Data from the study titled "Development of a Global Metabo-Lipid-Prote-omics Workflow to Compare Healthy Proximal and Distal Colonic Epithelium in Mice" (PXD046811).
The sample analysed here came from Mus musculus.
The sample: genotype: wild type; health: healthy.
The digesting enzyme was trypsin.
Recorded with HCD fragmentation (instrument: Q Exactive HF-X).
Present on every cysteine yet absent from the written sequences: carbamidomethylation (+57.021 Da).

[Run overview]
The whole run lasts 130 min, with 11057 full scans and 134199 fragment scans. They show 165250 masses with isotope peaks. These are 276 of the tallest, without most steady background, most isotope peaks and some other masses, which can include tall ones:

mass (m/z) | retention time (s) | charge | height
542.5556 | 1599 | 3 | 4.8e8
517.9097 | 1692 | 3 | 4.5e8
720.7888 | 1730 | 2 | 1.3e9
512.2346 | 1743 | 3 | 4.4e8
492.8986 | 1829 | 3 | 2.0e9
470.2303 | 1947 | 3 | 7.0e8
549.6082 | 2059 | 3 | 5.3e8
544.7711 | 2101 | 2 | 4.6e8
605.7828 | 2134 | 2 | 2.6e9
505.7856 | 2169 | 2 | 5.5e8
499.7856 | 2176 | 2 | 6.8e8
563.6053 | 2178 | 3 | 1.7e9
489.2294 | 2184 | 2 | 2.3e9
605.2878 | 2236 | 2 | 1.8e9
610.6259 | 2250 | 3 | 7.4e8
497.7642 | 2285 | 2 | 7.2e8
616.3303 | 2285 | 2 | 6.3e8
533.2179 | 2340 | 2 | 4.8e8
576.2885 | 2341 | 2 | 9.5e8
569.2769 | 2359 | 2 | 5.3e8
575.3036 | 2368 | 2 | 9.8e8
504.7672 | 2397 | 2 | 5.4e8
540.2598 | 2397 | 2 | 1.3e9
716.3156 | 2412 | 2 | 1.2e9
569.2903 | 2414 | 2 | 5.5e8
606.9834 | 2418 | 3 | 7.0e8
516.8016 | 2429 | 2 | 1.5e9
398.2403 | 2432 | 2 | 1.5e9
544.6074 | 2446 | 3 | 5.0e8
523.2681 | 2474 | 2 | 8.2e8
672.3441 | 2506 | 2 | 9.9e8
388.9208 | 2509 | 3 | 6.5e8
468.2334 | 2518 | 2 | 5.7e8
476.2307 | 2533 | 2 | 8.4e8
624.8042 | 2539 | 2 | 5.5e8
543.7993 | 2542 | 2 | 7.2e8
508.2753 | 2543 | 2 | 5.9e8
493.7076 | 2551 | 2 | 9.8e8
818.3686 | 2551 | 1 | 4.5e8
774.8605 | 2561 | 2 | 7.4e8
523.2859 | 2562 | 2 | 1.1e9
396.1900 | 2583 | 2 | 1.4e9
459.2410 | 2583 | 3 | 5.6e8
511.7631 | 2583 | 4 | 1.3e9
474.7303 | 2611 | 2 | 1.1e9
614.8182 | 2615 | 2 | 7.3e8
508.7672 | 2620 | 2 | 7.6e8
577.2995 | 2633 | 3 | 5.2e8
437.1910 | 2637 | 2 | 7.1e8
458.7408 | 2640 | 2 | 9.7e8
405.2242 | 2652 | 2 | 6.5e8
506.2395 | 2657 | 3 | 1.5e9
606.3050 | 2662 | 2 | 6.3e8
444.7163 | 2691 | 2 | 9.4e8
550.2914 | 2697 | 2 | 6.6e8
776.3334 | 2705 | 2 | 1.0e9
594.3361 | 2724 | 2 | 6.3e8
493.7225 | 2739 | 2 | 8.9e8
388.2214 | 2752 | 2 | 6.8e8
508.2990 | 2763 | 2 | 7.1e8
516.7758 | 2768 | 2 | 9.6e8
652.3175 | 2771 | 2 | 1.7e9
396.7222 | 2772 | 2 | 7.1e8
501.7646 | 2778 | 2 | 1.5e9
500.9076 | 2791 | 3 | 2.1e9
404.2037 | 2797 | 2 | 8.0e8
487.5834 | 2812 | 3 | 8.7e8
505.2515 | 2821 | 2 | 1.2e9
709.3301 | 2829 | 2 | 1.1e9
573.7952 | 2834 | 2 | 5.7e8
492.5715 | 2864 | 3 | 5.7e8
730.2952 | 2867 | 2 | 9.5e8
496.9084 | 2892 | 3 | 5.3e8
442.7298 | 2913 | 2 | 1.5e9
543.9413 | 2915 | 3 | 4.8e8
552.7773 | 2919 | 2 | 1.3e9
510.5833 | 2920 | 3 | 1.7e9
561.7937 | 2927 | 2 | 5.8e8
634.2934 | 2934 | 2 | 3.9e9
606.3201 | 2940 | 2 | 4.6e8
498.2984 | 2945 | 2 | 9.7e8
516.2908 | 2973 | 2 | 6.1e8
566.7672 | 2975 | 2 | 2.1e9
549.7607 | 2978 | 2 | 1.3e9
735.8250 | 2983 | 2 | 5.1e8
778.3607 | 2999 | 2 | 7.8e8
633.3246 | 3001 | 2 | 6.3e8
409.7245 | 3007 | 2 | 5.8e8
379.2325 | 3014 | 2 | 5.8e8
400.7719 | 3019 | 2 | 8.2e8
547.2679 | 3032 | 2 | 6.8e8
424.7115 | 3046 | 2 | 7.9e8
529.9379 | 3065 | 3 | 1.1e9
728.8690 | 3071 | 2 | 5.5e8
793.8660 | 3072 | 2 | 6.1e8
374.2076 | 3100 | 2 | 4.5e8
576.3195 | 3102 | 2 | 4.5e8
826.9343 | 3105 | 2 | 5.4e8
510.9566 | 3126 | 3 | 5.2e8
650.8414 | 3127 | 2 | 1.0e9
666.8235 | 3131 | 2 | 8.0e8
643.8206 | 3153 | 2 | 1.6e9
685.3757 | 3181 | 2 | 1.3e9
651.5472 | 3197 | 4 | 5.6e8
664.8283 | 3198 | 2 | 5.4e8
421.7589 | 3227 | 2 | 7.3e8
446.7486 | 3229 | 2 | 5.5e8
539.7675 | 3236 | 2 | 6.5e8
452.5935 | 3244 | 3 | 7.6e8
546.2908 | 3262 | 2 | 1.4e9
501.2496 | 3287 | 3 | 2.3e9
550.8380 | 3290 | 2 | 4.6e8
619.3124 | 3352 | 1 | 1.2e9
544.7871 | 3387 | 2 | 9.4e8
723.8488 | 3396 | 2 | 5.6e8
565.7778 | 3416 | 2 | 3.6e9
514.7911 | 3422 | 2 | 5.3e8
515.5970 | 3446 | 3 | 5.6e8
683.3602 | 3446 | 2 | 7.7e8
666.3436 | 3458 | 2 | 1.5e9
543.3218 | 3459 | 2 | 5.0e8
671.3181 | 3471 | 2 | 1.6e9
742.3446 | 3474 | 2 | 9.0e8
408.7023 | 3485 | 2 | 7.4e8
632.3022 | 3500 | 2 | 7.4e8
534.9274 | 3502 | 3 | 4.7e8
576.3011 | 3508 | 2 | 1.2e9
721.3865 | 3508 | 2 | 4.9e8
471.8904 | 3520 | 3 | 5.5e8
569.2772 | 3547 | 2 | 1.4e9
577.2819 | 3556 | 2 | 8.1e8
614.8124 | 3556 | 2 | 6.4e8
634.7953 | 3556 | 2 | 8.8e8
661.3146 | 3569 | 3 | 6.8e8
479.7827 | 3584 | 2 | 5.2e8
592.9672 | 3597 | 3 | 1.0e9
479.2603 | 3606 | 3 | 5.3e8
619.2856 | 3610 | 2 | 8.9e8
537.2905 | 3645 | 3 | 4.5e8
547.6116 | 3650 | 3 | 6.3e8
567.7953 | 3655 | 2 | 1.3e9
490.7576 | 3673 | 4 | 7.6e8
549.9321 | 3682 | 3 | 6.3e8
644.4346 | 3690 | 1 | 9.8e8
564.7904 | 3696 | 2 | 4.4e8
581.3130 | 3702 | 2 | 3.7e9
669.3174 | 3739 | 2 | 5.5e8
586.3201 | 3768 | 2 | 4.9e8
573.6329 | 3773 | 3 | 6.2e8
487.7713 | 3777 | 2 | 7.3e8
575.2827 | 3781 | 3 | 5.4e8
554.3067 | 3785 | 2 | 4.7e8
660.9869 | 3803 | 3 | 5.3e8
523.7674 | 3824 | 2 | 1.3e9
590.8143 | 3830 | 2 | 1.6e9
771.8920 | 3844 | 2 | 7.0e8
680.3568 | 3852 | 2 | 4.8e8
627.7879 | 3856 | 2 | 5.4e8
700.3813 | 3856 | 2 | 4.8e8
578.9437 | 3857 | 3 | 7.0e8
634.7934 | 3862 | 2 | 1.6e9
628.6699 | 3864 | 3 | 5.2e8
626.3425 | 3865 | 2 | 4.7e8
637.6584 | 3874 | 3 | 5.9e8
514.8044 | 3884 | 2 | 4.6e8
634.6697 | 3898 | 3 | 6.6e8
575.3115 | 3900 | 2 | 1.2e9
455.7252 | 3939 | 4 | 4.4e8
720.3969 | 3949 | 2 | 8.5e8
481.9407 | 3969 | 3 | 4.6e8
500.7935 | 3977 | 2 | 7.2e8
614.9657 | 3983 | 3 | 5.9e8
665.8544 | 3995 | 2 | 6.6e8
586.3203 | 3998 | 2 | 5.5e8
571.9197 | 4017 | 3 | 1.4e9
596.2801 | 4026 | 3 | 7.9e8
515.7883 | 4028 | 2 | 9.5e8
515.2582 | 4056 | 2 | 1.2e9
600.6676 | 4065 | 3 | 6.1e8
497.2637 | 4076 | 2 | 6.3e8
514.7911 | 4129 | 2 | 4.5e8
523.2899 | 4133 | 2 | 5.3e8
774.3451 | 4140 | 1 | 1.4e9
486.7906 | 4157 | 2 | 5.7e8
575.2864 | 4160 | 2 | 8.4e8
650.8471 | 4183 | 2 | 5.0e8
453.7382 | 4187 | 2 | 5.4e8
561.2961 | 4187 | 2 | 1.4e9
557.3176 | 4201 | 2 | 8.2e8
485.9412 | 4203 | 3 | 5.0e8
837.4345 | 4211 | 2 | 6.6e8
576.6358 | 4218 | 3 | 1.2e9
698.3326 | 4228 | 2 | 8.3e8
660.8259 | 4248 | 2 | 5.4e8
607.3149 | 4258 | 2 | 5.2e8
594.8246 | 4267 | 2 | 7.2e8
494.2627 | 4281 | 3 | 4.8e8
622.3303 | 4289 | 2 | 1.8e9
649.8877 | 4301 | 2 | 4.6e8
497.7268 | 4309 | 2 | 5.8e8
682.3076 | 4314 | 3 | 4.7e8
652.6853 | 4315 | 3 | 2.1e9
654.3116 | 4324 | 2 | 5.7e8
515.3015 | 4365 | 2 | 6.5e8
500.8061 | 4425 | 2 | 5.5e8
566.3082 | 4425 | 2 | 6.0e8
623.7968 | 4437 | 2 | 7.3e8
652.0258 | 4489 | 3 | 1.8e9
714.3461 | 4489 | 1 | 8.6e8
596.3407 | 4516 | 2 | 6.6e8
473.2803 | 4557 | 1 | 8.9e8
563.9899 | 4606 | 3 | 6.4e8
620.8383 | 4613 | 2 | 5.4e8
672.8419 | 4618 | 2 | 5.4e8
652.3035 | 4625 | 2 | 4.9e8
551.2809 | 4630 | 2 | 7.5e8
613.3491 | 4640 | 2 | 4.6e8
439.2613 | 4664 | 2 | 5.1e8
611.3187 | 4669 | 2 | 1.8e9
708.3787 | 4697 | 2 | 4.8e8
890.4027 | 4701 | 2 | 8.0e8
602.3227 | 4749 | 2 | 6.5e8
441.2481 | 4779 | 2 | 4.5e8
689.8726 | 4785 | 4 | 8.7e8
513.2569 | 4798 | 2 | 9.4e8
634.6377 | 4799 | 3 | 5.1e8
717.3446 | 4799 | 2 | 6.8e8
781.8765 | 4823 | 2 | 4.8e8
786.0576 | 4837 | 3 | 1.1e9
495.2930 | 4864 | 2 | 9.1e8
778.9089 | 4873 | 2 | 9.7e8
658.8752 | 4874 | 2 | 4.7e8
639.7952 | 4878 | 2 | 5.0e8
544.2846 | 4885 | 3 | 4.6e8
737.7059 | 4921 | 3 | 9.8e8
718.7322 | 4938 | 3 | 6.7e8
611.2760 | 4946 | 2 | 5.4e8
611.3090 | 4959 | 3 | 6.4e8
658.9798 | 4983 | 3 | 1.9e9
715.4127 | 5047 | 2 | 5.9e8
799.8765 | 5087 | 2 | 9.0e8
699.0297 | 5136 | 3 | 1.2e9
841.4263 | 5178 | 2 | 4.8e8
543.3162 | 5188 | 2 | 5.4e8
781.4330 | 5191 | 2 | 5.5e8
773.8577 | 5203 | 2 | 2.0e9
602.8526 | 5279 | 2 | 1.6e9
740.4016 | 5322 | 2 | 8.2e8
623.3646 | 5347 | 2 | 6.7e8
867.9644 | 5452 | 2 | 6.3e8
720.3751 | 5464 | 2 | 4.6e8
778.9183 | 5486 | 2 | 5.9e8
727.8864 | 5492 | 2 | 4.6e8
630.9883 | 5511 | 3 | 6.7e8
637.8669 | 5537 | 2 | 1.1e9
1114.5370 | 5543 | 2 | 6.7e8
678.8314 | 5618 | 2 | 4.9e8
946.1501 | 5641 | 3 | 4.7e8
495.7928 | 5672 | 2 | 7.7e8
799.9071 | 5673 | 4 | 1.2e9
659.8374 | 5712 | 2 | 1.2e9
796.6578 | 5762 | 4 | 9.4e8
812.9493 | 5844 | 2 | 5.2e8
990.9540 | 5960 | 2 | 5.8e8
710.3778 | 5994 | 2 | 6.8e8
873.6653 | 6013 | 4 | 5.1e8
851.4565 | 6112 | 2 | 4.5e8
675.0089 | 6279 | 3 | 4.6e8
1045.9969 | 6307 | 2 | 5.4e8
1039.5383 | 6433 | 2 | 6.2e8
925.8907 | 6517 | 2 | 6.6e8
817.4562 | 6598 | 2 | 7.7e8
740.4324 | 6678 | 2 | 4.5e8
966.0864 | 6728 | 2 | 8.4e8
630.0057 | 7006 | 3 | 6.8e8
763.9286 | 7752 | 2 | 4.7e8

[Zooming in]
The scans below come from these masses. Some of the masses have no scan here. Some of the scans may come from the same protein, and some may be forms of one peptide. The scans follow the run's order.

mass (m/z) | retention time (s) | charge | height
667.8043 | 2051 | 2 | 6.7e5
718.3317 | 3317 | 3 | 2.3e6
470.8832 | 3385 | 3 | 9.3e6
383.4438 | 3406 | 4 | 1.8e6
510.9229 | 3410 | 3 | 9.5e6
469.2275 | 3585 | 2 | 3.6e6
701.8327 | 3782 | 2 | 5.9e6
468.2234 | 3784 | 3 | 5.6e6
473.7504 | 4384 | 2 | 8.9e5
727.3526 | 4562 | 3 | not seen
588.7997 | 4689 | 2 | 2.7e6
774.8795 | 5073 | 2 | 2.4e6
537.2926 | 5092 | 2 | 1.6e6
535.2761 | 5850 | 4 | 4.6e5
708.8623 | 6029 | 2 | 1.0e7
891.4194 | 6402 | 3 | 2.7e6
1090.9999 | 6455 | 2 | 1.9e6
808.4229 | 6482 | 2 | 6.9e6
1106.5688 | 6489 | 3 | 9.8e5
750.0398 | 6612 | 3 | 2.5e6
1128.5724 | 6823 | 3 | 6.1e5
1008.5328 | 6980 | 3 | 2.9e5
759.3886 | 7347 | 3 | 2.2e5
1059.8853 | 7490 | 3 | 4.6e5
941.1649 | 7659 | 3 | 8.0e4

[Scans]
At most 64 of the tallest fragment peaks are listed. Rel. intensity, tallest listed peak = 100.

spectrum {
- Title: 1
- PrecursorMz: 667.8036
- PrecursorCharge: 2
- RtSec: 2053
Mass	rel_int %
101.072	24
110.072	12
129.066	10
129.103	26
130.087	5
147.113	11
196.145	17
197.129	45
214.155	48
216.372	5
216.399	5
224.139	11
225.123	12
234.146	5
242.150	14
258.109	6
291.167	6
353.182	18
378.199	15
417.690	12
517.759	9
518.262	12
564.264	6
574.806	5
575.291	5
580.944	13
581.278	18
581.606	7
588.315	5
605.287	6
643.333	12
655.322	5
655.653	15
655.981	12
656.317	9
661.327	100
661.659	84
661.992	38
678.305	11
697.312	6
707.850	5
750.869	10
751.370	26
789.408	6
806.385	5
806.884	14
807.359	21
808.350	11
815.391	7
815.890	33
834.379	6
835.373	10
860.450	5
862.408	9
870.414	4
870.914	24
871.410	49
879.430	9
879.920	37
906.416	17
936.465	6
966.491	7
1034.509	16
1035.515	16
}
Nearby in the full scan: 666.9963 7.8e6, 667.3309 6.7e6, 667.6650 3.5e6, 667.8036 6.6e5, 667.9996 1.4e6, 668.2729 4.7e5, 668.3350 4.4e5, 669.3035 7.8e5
Proposed sequence: AENCAALSGAAN[Deamidated]GK
Estimated confidence: 0.50
Runners-up: something unlisted 0.50
Source protein: Tetranectin (Clec3b, P43025), if the peptide is right
Fragment ions:
  129.103 y1-H2O
  518.262 y6
  147.113 y1
  605.287 y7
  789.408 y9
  130.087 y1-NH3
  860.450 y10

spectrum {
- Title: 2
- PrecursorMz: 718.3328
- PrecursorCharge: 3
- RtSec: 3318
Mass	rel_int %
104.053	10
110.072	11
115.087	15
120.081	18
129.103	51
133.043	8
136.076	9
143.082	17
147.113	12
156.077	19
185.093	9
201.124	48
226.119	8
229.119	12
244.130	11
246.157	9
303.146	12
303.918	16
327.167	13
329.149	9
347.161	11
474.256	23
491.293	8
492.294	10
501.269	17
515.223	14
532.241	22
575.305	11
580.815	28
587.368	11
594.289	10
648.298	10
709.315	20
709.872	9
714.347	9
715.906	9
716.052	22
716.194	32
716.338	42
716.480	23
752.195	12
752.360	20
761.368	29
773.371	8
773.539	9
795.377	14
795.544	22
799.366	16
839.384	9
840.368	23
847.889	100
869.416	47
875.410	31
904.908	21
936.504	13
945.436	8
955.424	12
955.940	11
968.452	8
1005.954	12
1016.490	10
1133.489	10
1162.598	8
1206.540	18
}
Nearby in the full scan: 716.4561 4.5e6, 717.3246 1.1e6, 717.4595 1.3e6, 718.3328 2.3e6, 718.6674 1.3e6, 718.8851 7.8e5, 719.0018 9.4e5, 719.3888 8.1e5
Proposed sequence: AATTNPSQGEDLKMDEGNFK
Estimated confidence: 0.99
Runners-up: none
Source protein: Neural cell adhesion molecule 1 (Ncam1, P13595)
Fragment ions:
  847.889 y15^2+
  129.103 y1-H2O
  840.368 y7
  904.908 y16^2+
  709.315 y6
  120.081 imm. F
  143.082 b2
  799.366 y14^2+
  115.087 a2
  327.167 b4-H2O
  147.113 y1
  1005.954 y18^2+
  955.424 y17^2+
  244.130 b3
  104.053 imm. M
  594.289 y5
  839.384 y15-NH3^2+
  226.119 b3-H2O
  968.452 y8
Apparently also in the isolation window: TGCTFPEKPDFH [z=2] - y1 156.077, y2 303.146, y4 515.223, y7 869.416, y8 1016.490, b10 1133.489

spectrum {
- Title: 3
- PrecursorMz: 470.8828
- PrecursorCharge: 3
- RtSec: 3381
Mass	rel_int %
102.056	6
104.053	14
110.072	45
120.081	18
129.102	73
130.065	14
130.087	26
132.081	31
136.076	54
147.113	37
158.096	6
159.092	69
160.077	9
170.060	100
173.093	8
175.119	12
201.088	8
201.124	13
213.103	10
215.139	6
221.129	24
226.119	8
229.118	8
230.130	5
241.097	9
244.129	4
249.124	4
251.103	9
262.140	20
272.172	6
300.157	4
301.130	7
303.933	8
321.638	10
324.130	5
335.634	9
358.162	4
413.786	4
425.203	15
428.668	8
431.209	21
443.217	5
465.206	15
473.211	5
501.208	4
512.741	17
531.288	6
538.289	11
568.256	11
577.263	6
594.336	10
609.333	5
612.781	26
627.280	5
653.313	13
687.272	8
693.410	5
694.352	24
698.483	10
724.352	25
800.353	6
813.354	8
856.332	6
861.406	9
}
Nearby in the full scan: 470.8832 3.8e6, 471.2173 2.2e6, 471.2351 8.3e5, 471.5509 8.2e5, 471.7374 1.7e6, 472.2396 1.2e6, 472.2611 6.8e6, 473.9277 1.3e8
Proposed sequence: WAEYHADIYDK
Estimated confidence: 0.99
Runners-up: none
Source protein: 14 kDa phosphohistidine phosphatase (Phpt1, Q9DAK9)
Fragment ions:
  129.102 y1-H2O
  159.092 imm. W
  136.076 imm. Y
  110.072 imm. H
  147.113 y1
  612.781 y10^2+
  130.087 y1-NH3
  724.352 y6
  431.209 y7^2+
  262.140 y2
  512.741 y8^2+
  425.203 y3
  465.206 precursor-NH3^3+
  201.124 internal-DI-CO
  653.313 y5
  568.256 y9-H2O^2+
  538.289 y4
  213.103 y3^2+
  861.406 y7
  201.088 internal-AE
  229.118 internal-DI
  173.093 internal-AE-CO
  301.130 internal-YH
  102.056 imm. E
  577.263 y9^2+
  230.130 a2
  324.130 internal-HAD
  501.208 internal-AEYH
  244.129 y2-H2O
  300.157 internal-ADI

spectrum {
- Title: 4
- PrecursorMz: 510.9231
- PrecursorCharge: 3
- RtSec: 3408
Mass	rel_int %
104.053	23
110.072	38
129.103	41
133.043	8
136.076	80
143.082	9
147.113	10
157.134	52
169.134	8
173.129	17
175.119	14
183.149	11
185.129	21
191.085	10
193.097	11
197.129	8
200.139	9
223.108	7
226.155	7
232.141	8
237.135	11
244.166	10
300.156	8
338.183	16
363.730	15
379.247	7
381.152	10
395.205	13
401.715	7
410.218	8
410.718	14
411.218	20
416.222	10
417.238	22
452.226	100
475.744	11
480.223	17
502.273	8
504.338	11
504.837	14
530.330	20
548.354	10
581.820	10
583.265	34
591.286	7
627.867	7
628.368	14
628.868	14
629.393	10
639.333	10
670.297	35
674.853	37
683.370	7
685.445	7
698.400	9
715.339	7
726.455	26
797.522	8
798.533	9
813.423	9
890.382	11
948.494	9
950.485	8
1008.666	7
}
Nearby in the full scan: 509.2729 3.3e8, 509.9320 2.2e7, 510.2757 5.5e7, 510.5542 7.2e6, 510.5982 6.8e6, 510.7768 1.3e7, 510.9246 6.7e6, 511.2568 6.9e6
Proposed sequence: KIHVYGYSMGYGR
Estimated confidence: 0.99
Runners-up: none
Source protein: 14 kDa phosphohistidine phosphatase (Phpt1, Q9DAK9)
Fragment ions:
  452.226 y4
  136.076 imm. Y
  110.072 imm. H
  670.297 y6
  583.265 y5
  104.053 imm. M
  175.119 y1
  395.205 y3
  890.382 y8
  698.400 b6
  948.494 b8
  232.141 y2
  379.247 b3

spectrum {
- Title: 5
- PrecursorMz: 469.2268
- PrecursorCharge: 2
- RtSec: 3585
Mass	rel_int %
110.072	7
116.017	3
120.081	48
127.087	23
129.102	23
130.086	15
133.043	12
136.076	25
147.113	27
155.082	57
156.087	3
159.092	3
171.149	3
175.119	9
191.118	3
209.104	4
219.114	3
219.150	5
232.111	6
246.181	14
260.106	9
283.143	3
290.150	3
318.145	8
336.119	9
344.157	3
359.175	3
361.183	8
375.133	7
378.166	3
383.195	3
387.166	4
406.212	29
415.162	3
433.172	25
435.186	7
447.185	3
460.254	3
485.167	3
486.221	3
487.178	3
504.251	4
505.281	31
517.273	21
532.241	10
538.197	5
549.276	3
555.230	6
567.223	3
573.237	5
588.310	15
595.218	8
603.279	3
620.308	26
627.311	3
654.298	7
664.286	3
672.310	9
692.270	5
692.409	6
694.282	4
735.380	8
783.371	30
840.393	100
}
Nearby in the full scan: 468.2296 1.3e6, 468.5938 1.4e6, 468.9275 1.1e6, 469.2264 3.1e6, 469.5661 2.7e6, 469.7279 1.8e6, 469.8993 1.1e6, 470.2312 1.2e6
Proposed sequence: MAGSYPSPK
Estimated confidence: 0.65
Runners-up: something unlisted 0.35
Source protein: Proteinase 3 (Myeloblastin) (Q9QWT0), if the peptide is right
Fragment ions:
  147.113 y1
  136.076 imm. Y
  129.102 y1-H2O
  130.086 y1-NH3
  260.106 b3
  735.380 y7
  232.111 a3
  694.282 b7
  359.175 y7-H2O^2+

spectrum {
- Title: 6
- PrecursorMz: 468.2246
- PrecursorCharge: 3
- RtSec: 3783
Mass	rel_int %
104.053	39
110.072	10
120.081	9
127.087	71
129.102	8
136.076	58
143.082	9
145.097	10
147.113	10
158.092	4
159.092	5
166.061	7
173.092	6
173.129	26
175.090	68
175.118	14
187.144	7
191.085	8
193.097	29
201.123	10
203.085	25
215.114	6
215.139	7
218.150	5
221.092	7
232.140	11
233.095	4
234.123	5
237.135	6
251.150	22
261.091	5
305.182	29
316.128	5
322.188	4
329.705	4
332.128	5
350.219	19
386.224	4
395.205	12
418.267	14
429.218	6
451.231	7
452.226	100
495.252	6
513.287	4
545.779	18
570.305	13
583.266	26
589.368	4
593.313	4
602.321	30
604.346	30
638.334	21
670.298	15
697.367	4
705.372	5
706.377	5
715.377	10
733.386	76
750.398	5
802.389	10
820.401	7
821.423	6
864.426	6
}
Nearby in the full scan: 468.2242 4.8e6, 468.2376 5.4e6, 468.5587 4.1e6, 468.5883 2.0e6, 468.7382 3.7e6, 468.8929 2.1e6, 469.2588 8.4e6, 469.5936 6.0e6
Compared with scan 4, this peptide measures about 128.10 Da lighter. Shared peaks include that scan's y1, y2, y3, y4, y5 and y6. Moved by the same mass: scan 4's b3 to 251.150 (b2 here), b6 to 570.305 (b5 here), b8 to 820.401 (b7 here).
Proposed sequence: IHVYGYSMGYGR
Estimated confidence: 0.99
Runners-up: none
Source protein: 14 kDa phosphohistidine phosphatase (Phpt1, Q9DAK9)
Fragment ions:
  452.226 y4
  136.076 imm. Y
  104.053 imm. M
  583.266 y5
  251.150 b2
  350.219 b3
  670.298 y6
  175.118 y1
  570.305 b5
  395.205 y3
  232.140 y2
  802.389 b7-H2O
  110.072 imm. H
  820.401 b7
  215.114 y2-NH3
  158.092 y1-NH3
  513.287 b4
Apparently also in the isolation window: AMEWISAK [z=2] - y1 147.113, b2 203.085, y2 218.150, y3 305.182, b3 332.128, y4 418.267, y5 604.346, y6 733.386, y7 864.426

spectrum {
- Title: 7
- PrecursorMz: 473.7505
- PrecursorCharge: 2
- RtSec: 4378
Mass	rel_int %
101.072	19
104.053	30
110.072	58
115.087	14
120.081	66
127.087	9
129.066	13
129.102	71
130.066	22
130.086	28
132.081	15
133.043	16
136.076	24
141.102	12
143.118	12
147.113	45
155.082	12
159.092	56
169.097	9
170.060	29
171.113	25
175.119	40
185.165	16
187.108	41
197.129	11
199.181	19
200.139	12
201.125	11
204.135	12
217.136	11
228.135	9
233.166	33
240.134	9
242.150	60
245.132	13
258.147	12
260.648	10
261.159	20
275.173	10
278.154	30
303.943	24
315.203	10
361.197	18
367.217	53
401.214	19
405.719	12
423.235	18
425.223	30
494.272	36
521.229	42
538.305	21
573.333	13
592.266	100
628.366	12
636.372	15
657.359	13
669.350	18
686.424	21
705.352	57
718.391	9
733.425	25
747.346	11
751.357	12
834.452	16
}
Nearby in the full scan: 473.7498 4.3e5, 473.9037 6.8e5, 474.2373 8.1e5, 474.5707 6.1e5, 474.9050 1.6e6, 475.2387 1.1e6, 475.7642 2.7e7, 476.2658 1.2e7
Proposed sequence: GALLAWCR
Estimated confidence: 0.99
Runners-up: none
Source protein: MICAL-like protein 1 (Micall1, Q8BGT6)
Fragment ions:
  592.266 y4
  242.150 b3
  705.352 y5
  159.092 imm. W
  521.229 y3
  175.119 y1
  101.072 a2
  133.043 imm. C(cam)
  129.066 b2

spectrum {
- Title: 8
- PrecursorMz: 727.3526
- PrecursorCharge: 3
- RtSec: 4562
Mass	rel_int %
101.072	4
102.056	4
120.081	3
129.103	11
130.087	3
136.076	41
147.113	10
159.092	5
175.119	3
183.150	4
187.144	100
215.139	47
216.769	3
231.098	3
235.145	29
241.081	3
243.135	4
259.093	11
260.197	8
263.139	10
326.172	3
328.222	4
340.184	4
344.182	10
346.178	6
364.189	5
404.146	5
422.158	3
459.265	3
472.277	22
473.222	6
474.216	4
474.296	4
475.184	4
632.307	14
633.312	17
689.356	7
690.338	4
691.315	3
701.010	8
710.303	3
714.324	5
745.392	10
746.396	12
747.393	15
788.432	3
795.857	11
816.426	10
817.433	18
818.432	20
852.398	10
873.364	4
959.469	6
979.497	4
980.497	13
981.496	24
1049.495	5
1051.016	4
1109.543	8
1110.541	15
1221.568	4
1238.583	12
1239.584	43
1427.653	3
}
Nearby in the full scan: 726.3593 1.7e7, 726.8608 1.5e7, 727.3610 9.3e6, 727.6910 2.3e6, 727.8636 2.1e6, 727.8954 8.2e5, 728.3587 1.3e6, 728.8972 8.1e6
Proposed sequence: WAEYHADIYDKVSGELQR
Estimated confidence: 0.90
Runners-up: none
Source protein: 14 kDa phosphohistidine phosphatase (Phpt1, Q9DAK9)
Fragment ions:
  136.076 imm. Y
  747.393 y13^2+
  689.356 y6
  159.092 imm. W
  101.072 imm. Q
  873.364 b7
  102.056 imm. E
  788.432 y7
  175.119 y1
Apparently also in the isolation window: TIEEYAICPDLK [z=2] - y1 147.113, b2 215.139, y2 260.197, b3 344.182, y4 472.277, y5 632.307, y6 745.392, y8 979.497

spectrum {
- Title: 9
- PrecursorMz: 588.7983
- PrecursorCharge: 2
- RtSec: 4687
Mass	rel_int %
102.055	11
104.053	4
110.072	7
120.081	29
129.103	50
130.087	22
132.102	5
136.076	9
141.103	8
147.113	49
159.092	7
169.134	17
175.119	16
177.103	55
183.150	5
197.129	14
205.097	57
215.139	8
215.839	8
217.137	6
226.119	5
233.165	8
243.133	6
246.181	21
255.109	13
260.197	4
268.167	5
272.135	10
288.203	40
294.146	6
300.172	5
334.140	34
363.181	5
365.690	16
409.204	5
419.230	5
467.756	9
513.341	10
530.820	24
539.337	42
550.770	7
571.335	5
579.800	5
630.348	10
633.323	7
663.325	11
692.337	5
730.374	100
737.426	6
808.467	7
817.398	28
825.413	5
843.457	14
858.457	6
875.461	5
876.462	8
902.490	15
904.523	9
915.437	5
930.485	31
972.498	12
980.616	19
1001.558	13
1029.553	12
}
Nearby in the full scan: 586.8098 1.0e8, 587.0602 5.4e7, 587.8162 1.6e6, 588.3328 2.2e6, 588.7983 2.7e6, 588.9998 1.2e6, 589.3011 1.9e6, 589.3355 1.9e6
Proposed sequence: GFELPSEIER
Estimated confidence: 0.99
Runners-up: none
Source protein: Protein FAM3B (Fam3b, Q9D309)
Fragment ions:
  730.374 y6
  205.097 b2
  177.103 a2
  334.140 b3
  120.081 imm. F
  175.119 y1
  365.690 y6^2+
  843.457 y7
  972.498 y8
  102.055 imm. E
  633.323 y5
Apparently also in the isolation window: DRPFFPGLVK [z=2] - y1 147.113, y2 246.181, b2 272.135, y5 513.341, b5 663.325, b7 817.398, y8 904.523, b8 930.485, b9 1029.553

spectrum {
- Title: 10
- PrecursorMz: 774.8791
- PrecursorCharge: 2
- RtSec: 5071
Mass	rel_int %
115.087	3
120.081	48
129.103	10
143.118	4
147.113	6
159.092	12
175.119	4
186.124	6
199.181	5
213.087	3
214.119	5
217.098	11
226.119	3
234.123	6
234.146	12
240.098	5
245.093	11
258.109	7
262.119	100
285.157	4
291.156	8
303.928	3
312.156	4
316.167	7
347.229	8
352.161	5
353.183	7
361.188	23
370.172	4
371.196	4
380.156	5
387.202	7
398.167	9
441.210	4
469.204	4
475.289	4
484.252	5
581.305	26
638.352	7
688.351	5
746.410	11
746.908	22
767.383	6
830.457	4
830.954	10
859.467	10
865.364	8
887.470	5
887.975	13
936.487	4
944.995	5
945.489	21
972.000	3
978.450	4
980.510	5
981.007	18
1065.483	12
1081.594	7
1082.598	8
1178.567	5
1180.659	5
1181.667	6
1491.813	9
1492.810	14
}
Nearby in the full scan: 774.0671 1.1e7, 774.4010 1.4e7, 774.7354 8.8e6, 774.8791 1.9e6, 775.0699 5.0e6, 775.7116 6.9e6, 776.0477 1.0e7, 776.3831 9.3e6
Proposed sequence: EQLLSICDAALCR
Estimated confidence: 0.90
Runners-up: none
Source protein: Single-strand selective monofunctional uracil DNA glycosylase (Smug1, Q6P5C5)
Fragment ions:
  1065.483 y9
  865.364 y7
  353.183 b3-H2O
  258.109 b2
  1178.567 y10
  240.098 b2-H2O
  978.450 y8
  371.196 b3
  175.119 y1

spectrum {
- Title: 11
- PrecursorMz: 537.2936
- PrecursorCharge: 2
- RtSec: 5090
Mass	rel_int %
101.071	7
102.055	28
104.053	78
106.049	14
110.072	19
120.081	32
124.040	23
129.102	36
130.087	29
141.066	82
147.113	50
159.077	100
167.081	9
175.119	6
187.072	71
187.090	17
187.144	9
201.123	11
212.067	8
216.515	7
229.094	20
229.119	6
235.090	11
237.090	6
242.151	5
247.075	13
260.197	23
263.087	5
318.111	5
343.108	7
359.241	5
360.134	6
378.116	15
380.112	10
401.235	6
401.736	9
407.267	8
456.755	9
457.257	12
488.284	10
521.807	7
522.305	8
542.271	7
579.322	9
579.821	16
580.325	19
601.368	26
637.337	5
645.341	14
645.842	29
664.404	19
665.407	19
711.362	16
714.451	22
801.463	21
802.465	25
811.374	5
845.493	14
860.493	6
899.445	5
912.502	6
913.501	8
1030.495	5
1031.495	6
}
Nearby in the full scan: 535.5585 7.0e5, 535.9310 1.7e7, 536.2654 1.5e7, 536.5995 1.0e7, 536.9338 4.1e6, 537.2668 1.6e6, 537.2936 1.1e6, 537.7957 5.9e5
Proposed sequence: NNMLLELAR
Estimated confidence: 0.99
Runners-up: none
Source protein: E3 ubiquitin-protein ligase RNF181 (Rnf181, Q9CY62)
Fragment ions:
  104.053 imm. M
  102.055 imm. E
  601.368 y5
  714.451 y6
  229.094 b2
  845.493 y7
  488.284 y4
  212.067 b2-NH3
  343.108 b3-NH3
  175.119 y1
  360.134 b3
  359.241 y3

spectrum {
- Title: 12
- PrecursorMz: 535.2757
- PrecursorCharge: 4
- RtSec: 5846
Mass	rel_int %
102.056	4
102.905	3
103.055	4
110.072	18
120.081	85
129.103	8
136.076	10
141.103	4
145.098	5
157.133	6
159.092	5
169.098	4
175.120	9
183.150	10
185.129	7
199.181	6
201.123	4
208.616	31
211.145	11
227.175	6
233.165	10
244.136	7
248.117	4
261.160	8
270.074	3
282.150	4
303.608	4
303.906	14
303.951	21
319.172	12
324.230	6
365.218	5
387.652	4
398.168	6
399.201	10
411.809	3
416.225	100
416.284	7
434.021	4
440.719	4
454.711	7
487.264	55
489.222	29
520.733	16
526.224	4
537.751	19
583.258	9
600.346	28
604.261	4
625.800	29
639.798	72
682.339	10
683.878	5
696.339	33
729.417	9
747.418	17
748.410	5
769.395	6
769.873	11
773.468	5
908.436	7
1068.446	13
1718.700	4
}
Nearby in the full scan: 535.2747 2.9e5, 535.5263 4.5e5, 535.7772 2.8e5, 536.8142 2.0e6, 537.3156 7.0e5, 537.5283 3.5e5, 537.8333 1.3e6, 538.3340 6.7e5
Proposed sequence: HCFVHNLCPLLFLAPSGR
Estimated confidence: 0.99
Runners-up: none
Source protein: Single-strand selective monofunctional uracil DNA glycosylase (Smug1, Q6P5C5)
Fragment ions:
  416.225 y4
  120.081 imm. F
  639.798 b10^2+
  487.264 y5
  696.339 b11^2+
  208.616 y4^2+
  600.346 y6
  110.072 imm. H
  747.418 y7
  1068.446 b8
  319.172 y3
  211.145 internal-PL
  769.873 b12^2+
  399.201 y4-NH3
  233.165 internal-LF-CO
  183.150 internal-PL-CO
  175.120 y1
  729.417 y7-H2O
  583.258 b9^2+
  261.160 internal-LF
  185.129 internal-LA
  454.711 b7^2+
  908.436 b7
  244.136 y5^2+
  324.230 internal-PLL
  199.181 internal-LL-CO
  157.133 internal-LA-CO
  227.175 internal-LL
  398.168 b6^2+
  526.224 b4-H2O
  169.098 internal-AP
  141.103 internal-AP-CO

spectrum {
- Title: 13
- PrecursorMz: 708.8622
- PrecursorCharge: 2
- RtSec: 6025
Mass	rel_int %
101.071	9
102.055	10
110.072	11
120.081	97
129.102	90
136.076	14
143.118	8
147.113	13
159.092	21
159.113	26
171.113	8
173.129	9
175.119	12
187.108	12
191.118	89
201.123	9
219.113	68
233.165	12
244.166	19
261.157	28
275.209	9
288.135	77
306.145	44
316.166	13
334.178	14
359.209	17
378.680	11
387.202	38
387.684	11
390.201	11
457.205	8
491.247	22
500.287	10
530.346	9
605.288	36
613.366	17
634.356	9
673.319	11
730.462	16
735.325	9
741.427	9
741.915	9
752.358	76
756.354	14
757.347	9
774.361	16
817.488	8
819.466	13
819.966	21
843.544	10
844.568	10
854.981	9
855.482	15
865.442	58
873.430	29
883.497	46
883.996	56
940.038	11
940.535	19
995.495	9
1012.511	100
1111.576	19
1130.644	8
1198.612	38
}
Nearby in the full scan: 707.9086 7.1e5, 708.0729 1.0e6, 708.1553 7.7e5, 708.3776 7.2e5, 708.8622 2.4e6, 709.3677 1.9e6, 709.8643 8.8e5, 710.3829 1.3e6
Proposed sequence: AFSVFLFNTENK
Estimated confidence: 0.99
Runners-up: none
Source protein: Isopentenyl-diphosphate Delta-isomerase 1 (Idi1, P58044)
Fragment ions:
  1012.511 y8
  120.081 imm. F
  129.102 y1-H2O
  191.118 a2
  288.135 b3-H2O
  752.358 y6
  219.113 b2
  865.442 y7
  306.145 b3
  1198.612 y10
  387.202 b4-H2O
  605.288 y5
  261.157 y2
  159.113 internal-SV-CO
  491.247 y4
  1111.576 y9
  334.178 internal-FSV
  147.113 y1
  316.166 internal-FSV-H2O
  187.108 internal-SV
  390.201 y3
  102.055 imm. E
  735.325 y6-NH3

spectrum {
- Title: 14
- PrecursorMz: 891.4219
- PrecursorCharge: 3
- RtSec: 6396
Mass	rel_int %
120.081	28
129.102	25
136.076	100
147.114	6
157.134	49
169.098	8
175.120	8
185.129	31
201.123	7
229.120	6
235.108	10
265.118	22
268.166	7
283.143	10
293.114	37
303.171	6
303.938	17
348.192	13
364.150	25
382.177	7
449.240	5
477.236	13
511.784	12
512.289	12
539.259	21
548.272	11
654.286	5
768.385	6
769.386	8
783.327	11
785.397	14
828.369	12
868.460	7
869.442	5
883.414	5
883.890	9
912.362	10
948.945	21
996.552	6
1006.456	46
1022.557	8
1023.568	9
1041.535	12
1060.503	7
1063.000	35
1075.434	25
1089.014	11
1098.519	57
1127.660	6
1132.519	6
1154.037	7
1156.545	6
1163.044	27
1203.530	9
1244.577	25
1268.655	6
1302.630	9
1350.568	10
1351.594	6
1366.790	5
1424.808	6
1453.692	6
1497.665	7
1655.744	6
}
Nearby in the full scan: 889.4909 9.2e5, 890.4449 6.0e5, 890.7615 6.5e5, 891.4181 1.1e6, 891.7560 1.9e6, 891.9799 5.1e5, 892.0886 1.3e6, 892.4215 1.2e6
Proposed sequence: ALYEALDLQSAFFKYEEDSYNR
Estimated confidence: 0.99
Runners-up: none
Source protein: Farnesyl pyrophosphate synthase (Fdps, Q920E5)
Fragment ions:
  136.076 imm. Y
  1098.519 y18^2+
  157.134 a2
  1006.456 y16^2+
  293.114 internal-YE
  1063.000 y17^2+
  185.129 b2
  120.081 imm. F
  1163.044 y19^2+
  364.150 internal-YEA
  1075.434 y8
  1244.577 y20^2+
  265.118 internal-YE-CO
  539.259 y4
  948.945 y15^2+
  348.192 b3
  477.236 b4
  828.369 y13^2+
  783.327 y6
  548.272 b5
  912.362 y7
  883.890 y14-NH3^2+
  1203.530 y9
  175.120 y1
  1154.037 y19-H2O^2+
  201.123 internal-LD-CO
  1497.665 y11
  1655.744 y13
  229.120 internal-LD
  449.240 a4
  654.286 y5

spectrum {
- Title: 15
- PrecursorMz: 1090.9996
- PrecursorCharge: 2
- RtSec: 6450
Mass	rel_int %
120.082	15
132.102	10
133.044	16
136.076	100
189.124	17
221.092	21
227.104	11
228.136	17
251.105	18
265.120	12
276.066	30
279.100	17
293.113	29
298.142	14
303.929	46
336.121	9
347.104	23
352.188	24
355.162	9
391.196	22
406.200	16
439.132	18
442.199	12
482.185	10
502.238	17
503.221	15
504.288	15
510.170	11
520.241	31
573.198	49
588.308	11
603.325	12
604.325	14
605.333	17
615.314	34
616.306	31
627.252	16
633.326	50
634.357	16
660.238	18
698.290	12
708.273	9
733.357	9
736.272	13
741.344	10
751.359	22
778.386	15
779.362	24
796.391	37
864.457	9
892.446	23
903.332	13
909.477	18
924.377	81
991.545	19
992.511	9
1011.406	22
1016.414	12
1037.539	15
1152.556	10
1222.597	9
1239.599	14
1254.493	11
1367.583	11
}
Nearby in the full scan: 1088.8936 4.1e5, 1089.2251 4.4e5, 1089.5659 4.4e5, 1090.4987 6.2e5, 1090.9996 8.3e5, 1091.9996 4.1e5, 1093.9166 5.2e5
Proposed sequence: no reliable match

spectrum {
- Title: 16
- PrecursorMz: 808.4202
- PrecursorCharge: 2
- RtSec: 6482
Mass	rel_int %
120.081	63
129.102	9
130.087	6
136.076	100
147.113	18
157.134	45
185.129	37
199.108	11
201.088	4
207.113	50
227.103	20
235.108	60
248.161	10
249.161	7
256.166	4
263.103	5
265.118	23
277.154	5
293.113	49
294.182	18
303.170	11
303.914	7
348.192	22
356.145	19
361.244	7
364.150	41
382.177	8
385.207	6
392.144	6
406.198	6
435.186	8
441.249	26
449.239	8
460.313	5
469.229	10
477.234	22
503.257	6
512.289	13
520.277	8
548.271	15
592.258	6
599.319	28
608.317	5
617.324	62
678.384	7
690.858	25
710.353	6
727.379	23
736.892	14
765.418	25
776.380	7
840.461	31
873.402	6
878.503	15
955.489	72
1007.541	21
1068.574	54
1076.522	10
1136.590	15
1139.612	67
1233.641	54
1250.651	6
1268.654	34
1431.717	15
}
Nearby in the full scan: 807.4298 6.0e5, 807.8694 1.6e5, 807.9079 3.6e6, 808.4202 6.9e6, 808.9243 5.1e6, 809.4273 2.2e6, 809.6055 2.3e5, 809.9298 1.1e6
Relative to scan 14, the neutral mass is about 1056.42 Da lighter. The peaks in common include that scan's b2, b3, b4 and b5. Shifted by that mass: that scan's y9 to 147.113 (y1 here), y11 to 441.249 (y3 here), y13 to 599.319 (y5 here).
Proposed sequence: ALYEALDLQSAFFK
Estimated confidence: 0.99
Runners-up: none
Source protein: Farnesyl pyrophosphate synthase (Fdps, Q920E5)
Fragment ions:
  136.076 imm. Y
  955.489 y8
  1139.612 y10
  120.081 imm. F
  1068.574 y9
  293.113 internal-YE
  157.134 a2
  364.150 internal-YEA
  185.129 b2
  1268.654 y11
  840.461 y7
  599.319 y5
  441.249 y3
  727.379 y6
  265.118 internal-YE-CO
  348.192 b3
  477.234 b4
  147.113 y1
  294.182 y2
  548.271 b5
  1431.717 y12
  512.289 y4
  129.102 y1-H2O
  449.239 a4
  520.277 a5
  776.380 b7
  710.353 y6-NH3
  1250.651 y11-H2O
  130.087 y1-NH3
  406.198 internal-LYE
  277.154 y2-NH3
  201.088 internal-EA

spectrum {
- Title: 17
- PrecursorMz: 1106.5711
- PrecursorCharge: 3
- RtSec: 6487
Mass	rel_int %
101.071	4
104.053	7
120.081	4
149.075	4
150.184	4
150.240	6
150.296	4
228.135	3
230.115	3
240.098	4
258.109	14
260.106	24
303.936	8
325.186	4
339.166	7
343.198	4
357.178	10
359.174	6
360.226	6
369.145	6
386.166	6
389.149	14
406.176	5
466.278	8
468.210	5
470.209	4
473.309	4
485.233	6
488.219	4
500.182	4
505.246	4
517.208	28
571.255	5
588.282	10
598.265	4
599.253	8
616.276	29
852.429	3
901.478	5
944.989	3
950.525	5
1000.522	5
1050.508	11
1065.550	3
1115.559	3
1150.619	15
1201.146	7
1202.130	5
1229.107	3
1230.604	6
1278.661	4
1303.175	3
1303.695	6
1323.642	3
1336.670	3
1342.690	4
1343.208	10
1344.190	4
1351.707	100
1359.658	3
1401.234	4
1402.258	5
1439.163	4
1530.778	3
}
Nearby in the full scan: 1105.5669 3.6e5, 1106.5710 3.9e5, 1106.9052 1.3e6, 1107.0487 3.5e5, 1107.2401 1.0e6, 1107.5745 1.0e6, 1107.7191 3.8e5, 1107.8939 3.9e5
Proposed sequence: MQEQVPGFTPGLAILQVGDRDDSNLYINVK
Estimated confidence: 0.90
Runners-up: none
Source protein: C-1-tetrahydrofolate synthase, cytoplasmic (Mthfd1, Q922D8)
Fragment ions:
  1351.707 y25^2+
  616.276 b5
  517.208 b4
  260.106 b2
  1150.619 y21^2+
  258.109 internal-QE
  389.149 b3
  1343.208 y25-NH3^2+
  588.282 a5
  357.178 internal-EQV
  599.253 b5-NH3
  1201.146 y22^2+
  339.166 internal-EQV-H2O
  104.053 imm. M
  485.233 internal-QEQV
  360.226 y3
  386.166 internal-QEQ
  950.525 y8
  325.186 internal-QVP
  598.265 b5-H2O
  240.098 internal-QE-H2O
  120.081 imm. F
  101.071 imm. Q
  473.309 y4
  343.198 y3-NH3
  500.182 b4-NH3
  1342.690 y25-H2O^2+
  1401.234 y26^2+
  1303.175 y24^2+
  228.135 internal-QV
  1065.550 y9
  230.115 internal-QE-CO
  1336.670 y11

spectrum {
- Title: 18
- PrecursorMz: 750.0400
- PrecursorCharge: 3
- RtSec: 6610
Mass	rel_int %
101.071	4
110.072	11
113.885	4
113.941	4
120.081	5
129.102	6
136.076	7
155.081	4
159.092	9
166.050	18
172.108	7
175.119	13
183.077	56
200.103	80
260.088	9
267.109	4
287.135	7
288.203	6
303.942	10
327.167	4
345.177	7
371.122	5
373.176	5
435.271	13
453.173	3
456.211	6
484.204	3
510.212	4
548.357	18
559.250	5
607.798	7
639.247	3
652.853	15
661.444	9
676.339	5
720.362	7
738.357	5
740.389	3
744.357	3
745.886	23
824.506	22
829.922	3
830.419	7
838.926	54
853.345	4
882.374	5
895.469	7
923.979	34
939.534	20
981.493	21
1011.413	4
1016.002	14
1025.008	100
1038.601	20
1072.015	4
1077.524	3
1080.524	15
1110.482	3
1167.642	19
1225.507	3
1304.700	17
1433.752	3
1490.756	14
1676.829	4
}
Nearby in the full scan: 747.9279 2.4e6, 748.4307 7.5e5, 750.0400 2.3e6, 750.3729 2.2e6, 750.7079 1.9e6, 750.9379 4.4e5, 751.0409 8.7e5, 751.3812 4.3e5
Proposed sequence: AQSDGIWGEHEVDYILFLR
Estimated confidence: 0.99
Runners-up: none
Source protein: Isopentenyl-diphosphate Delta-isomerase 1 (Idi1, P58044)
Fragment ions:
  1025.008 y17^2+
  200.103 b2
  183.077 b2-NH3
  838.926 y13^2+
  923.979 y15^2+
  745.886 y12^2+
  824.506 y6
  981.493 y16^2+
  1038.601 y8
  939.534 y7
  1167.642 y9
  548.357 y4
  1304.700 y10
  652.853 y10^2+
  1080.524 y18-NH3^2+
  1490.756 y12
  1016.002 y17-H2O^2+
  175.119 y1
  435.271 y3
  110.072 imm. H
  260.088 internal-SDG
  661.444 y5
  159.092 imm. W
  172.108 a2
  287.135 b3
  136.076 imm. Y
  895.469 y14^2+
  830.419 y13-NH3^2+
  288.203 y2
  120.081 imm. F
  101.071 imm. Q
  510.212 internal-WGEH
  267.109 internal-EH
  829.922 y13-H2O^2+
  453.173 internal-GEHE
  1433.752 y11

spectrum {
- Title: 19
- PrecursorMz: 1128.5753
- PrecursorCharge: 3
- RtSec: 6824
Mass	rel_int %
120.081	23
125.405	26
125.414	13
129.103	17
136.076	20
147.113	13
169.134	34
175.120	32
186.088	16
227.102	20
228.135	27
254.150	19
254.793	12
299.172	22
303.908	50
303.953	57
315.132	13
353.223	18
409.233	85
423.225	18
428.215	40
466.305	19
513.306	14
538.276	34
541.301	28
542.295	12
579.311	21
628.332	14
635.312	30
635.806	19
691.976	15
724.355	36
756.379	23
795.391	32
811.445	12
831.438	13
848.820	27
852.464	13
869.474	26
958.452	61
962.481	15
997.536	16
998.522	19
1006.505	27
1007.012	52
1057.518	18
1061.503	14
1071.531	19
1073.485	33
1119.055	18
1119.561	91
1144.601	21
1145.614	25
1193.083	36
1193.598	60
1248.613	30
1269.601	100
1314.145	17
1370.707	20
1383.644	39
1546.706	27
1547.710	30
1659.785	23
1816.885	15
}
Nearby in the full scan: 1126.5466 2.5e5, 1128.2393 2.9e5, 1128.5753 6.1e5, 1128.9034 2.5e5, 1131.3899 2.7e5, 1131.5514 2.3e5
Proposed sequence: LNAELSQLQFPEPVGVIYNPVDYAWEPHR via the M+2 peak
Estimated confidence: 0.99
Runners-up: none
Source protein: Single-strand selective monofunctional uracil DNA glycosylase (Smug1, Q6P5C5)
Fragment ions:
  1269.601 y10
  1119.561 y19^2+
  409.233 y3
  958.452 y7
  1007.012 y17^2+ 13C
  428.215 b4
  1383.644 y11
  724.355 y5
  1193.083 y20^2+
  538.276 y4
  1073.485 y8
  795.391 y6
  175.120 y1
  1248.613 y21-NH3^2+
  1547.710 y12 13C
  635.312 y10^2+
  541.301 b5
  1006.505 y17^2+
  228.135 b2
  1546.706 y12
  869.474 b8
  1145.614 b10 13C
  756.379 b7
  1659.785 y13
  120.081 imm. F
  299.172 b3
  579.311 internal-PEPVGV
  1144.601 b10
  227.102 internal-PE
  1370.707 b12
  136.076 imm. Y
  254.150 internal-PVG
  466.305 internal-PVGVI
  423.225 internal-PEPV
  997.536 b9
  186.088 internal-NA
  513.306 a5
  628.332 b6
  315.132 internal-NAE

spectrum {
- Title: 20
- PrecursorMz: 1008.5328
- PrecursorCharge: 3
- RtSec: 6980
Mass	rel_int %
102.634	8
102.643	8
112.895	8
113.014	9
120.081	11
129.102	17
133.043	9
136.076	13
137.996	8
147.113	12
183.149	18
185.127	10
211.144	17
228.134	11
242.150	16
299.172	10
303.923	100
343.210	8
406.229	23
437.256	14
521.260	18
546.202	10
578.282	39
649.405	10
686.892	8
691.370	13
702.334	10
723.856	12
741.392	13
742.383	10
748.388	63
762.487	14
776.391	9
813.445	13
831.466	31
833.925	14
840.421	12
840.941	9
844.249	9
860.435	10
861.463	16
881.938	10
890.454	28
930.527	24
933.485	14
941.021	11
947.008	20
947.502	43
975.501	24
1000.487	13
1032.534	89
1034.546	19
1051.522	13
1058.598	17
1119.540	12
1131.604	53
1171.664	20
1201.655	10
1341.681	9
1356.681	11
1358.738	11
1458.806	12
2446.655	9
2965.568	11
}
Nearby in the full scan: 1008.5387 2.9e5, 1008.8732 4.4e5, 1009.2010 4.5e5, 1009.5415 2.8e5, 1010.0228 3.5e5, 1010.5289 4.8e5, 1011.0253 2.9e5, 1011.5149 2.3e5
Proposed sequence: LPPNKLVSDDLDSSLANLVGNLGIGN[Deamidated]GTTK
Estimated confidence: 0.98
Runners-up: none
Source protein: Phosphatidylinositol-binding clathrin assembly protein (Picalm, Q7M6Y3)
Fragment ions:
  1032.534 y11
  748.388 y8
  1131.604 y12
  947.502 b9-NH3
  578.282 y6
  890.454 b17^2+
  975.501 y10
  406.229 y4
  947.008 b18^2+
  521.260 y5
  183.149 a2
  211.144 b2
  129.102 y1-H2O
  861.463 y9
  762.487 b7
  741.392 b14^2+
  691.370 y7
  147.113 y1
  228.134 internal-NL
  1358.738 y14
  649.405 internal-PPNKLV
  881.938 b17-NH3^2+
  299.172 internal-LAN
  185.127 internal-LA
  1341.681 y14-NH3

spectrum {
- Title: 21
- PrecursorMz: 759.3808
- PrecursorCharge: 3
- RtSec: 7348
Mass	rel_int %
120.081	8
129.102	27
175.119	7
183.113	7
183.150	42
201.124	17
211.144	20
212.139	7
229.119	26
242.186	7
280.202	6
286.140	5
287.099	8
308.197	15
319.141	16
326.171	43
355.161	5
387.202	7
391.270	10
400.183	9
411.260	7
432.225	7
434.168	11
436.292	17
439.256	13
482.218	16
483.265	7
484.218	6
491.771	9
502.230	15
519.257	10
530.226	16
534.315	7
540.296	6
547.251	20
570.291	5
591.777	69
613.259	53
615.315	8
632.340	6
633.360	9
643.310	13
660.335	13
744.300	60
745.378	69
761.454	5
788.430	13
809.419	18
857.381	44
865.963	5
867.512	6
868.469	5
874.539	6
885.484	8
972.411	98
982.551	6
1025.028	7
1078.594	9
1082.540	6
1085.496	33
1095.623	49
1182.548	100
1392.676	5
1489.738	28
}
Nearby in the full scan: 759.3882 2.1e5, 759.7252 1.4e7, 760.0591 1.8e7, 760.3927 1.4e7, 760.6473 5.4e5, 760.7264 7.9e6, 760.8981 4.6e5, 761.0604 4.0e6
Proposed sequence: none found

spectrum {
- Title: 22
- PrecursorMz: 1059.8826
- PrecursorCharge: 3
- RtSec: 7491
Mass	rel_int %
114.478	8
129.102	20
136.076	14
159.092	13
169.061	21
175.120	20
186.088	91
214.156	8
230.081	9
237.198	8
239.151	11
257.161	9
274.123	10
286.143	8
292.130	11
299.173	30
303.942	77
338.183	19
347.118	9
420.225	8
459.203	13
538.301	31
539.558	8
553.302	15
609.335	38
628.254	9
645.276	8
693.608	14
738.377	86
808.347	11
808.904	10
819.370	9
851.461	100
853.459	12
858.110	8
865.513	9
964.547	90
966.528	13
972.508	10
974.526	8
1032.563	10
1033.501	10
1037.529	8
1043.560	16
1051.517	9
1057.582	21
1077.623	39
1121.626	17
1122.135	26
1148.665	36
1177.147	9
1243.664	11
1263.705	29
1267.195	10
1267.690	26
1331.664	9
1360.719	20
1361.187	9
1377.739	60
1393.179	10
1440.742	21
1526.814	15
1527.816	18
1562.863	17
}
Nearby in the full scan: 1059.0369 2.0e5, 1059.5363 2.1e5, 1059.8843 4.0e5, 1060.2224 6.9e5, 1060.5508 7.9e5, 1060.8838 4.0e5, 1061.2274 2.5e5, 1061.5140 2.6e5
Proposed sequence: GQICWYQKPGIGLDAINDALLLEASIYR
Estimated confidence: 0.99
Runners-up: none
Source protein: Farnesyl pyrophosphate synthase (Fdps, Q920E5)
Fragment ions:
  851.461 y7
  186.088 b2
  964.547 y8
  738.377 y6
  1377.739 y12
  1077.623 y9
  609.335 y5
  1148.665 y10
  538.301 y4
  299.173 b3
  1263.705 y11
  1122.135 y21^2+ 13C
  1267.690 y23^2+ 13C
  169.061 b2-NH3
  1057.582 y20^2+
  1360.719 y12-NH3
  175.120 y1
  338.183 y2
  1121.626 y21^2+
  553.302 internal-PGIGLD
  136.076 imm. Y
  459.203 b4
  159.092 imm. W
  808.347 b6
  292.130 internal-YQ
  1267.195 y23^2+
  274.123 internal-IC
  808.904 b14^2+
  347.118 internal-CW
  257.161 internal-QK
  628.254 b5-NH3
  1177.147 y22-NH3^2+
  1331.664 b11
  645.276 b5
  420.225 internal-YQK
  286.143 internal-GLD

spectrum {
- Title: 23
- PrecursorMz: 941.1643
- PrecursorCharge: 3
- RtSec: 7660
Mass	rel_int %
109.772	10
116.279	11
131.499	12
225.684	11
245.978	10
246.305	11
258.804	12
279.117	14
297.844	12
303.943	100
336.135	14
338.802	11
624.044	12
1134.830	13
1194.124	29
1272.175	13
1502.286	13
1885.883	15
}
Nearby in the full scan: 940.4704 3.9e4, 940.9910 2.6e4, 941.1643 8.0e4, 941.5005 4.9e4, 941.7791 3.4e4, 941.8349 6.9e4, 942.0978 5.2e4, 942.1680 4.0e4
Proposed sequence: MFGVPVVVAVNVFKTDTDAELDLVSR
Estimated confidence: 0.60
Runners-up: something unlisted 0.40
Source protein: C-1-tetrahydrofolate synthase, cytoplasmic (Mthfd1, Q922D8), if the peptide is right
Fragment ions:
  1194.124 y22^2+
  336.135 b3
  279.117 b2
  1272.175 y24^2+

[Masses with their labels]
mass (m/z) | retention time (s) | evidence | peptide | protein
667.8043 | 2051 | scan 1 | AENCAALSGAAN[Deamidated]GK (uncertain) | Clec3b, if the peptide is right
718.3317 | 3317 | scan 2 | AATTNPSQGEDLKMDEGNFK | Ncam1
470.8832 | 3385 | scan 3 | WAEYHADIYDK | Phpt1
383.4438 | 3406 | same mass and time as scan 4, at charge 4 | KIHVYGYSMGYGR | Phpt1
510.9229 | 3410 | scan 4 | KIHVYGYSMGYGR | Phpt1
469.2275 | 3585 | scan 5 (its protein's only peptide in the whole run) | MAGSYPSPK (uncertain) | Proteinase 3 (Myeloblastin) (Q9QWT0), if the peptide is right (rests on one peptide)
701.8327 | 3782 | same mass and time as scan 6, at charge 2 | IHVYGYSMGYGR | Phpt1
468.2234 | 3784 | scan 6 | IHVYGYSMGYGR | Phpt1
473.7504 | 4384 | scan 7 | GALLAWCR | Micall1
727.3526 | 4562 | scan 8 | WAEYHADIYDKVSGELQR | Phpt1
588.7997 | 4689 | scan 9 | GFELPSEIER | Fam3b
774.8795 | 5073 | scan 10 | EQLLSICDAALCR | Smug1
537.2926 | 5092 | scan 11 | NNMLLELAR | Rnf181
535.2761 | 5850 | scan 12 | HCFVHNLCPLLFLAPSGR | Smug1
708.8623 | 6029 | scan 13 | AFSVFLFNTENK | Idi1
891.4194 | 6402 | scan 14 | ALYEALDLQSAFFKYEEDSYNR | Fdps
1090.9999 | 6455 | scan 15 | unknown | -
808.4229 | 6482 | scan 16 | ALYEALDLQSAFFK | Fdps
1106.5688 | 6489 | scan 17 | MQEQVPGFTPGLAILQVGDRDDSNLYINVK | Mthfd1
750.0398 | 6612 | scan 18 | AQSDGIWGEHEVDYILFLR | Idi1
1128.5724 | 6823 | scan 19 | LNAELSQLQFPEPVGVIYNPVDYAWEPHR via the M+2 peak | Smug1
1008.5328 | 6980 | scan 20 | LPPNKLVSDDLDSSLANLVGNLGIGN[Deamidated]GTTK | Picalm
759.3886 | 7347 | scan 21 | unknown | -
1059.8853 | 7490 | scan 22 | GQICWYQKPGIGLDAINDALLLEASIYR | Fdps
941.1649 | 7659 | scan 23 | MFGVPVVVAVNVFKTDTDAELDLVSR (uncertain) | Mthfd1, if the peptide is right

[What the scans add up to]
- Scans 3, 4, 6 and 8: 4 peptides of 14 kDa phosphohistidine phosphatase (Phpt1, Q9DAK9). These scans cover residues 48-65 and 86-98 of its 124 residues.
- Scans 10, 12 and 19: 3 peptides of Single-strand selective monofunctional uracil DNA glycosylase (Smug1, Q6P5C5). These scans cover residues 40-68, 160-177 and 190-202 of its 279 residues.
- Scans 13 and 18: 2 peptides of Isopentenyl-diphosphate Delta-isomerase 1 (Idi1, P58044). These scans cover residues 53-64 and 138-156 of its 227 residues.
- Scans 14, 16 and 22: 3 peptides of Farnesyl pyrophosphate synthase (Fdps, Q920E5). These scans cover residues 114-141 and 303-324 of its 353 residues.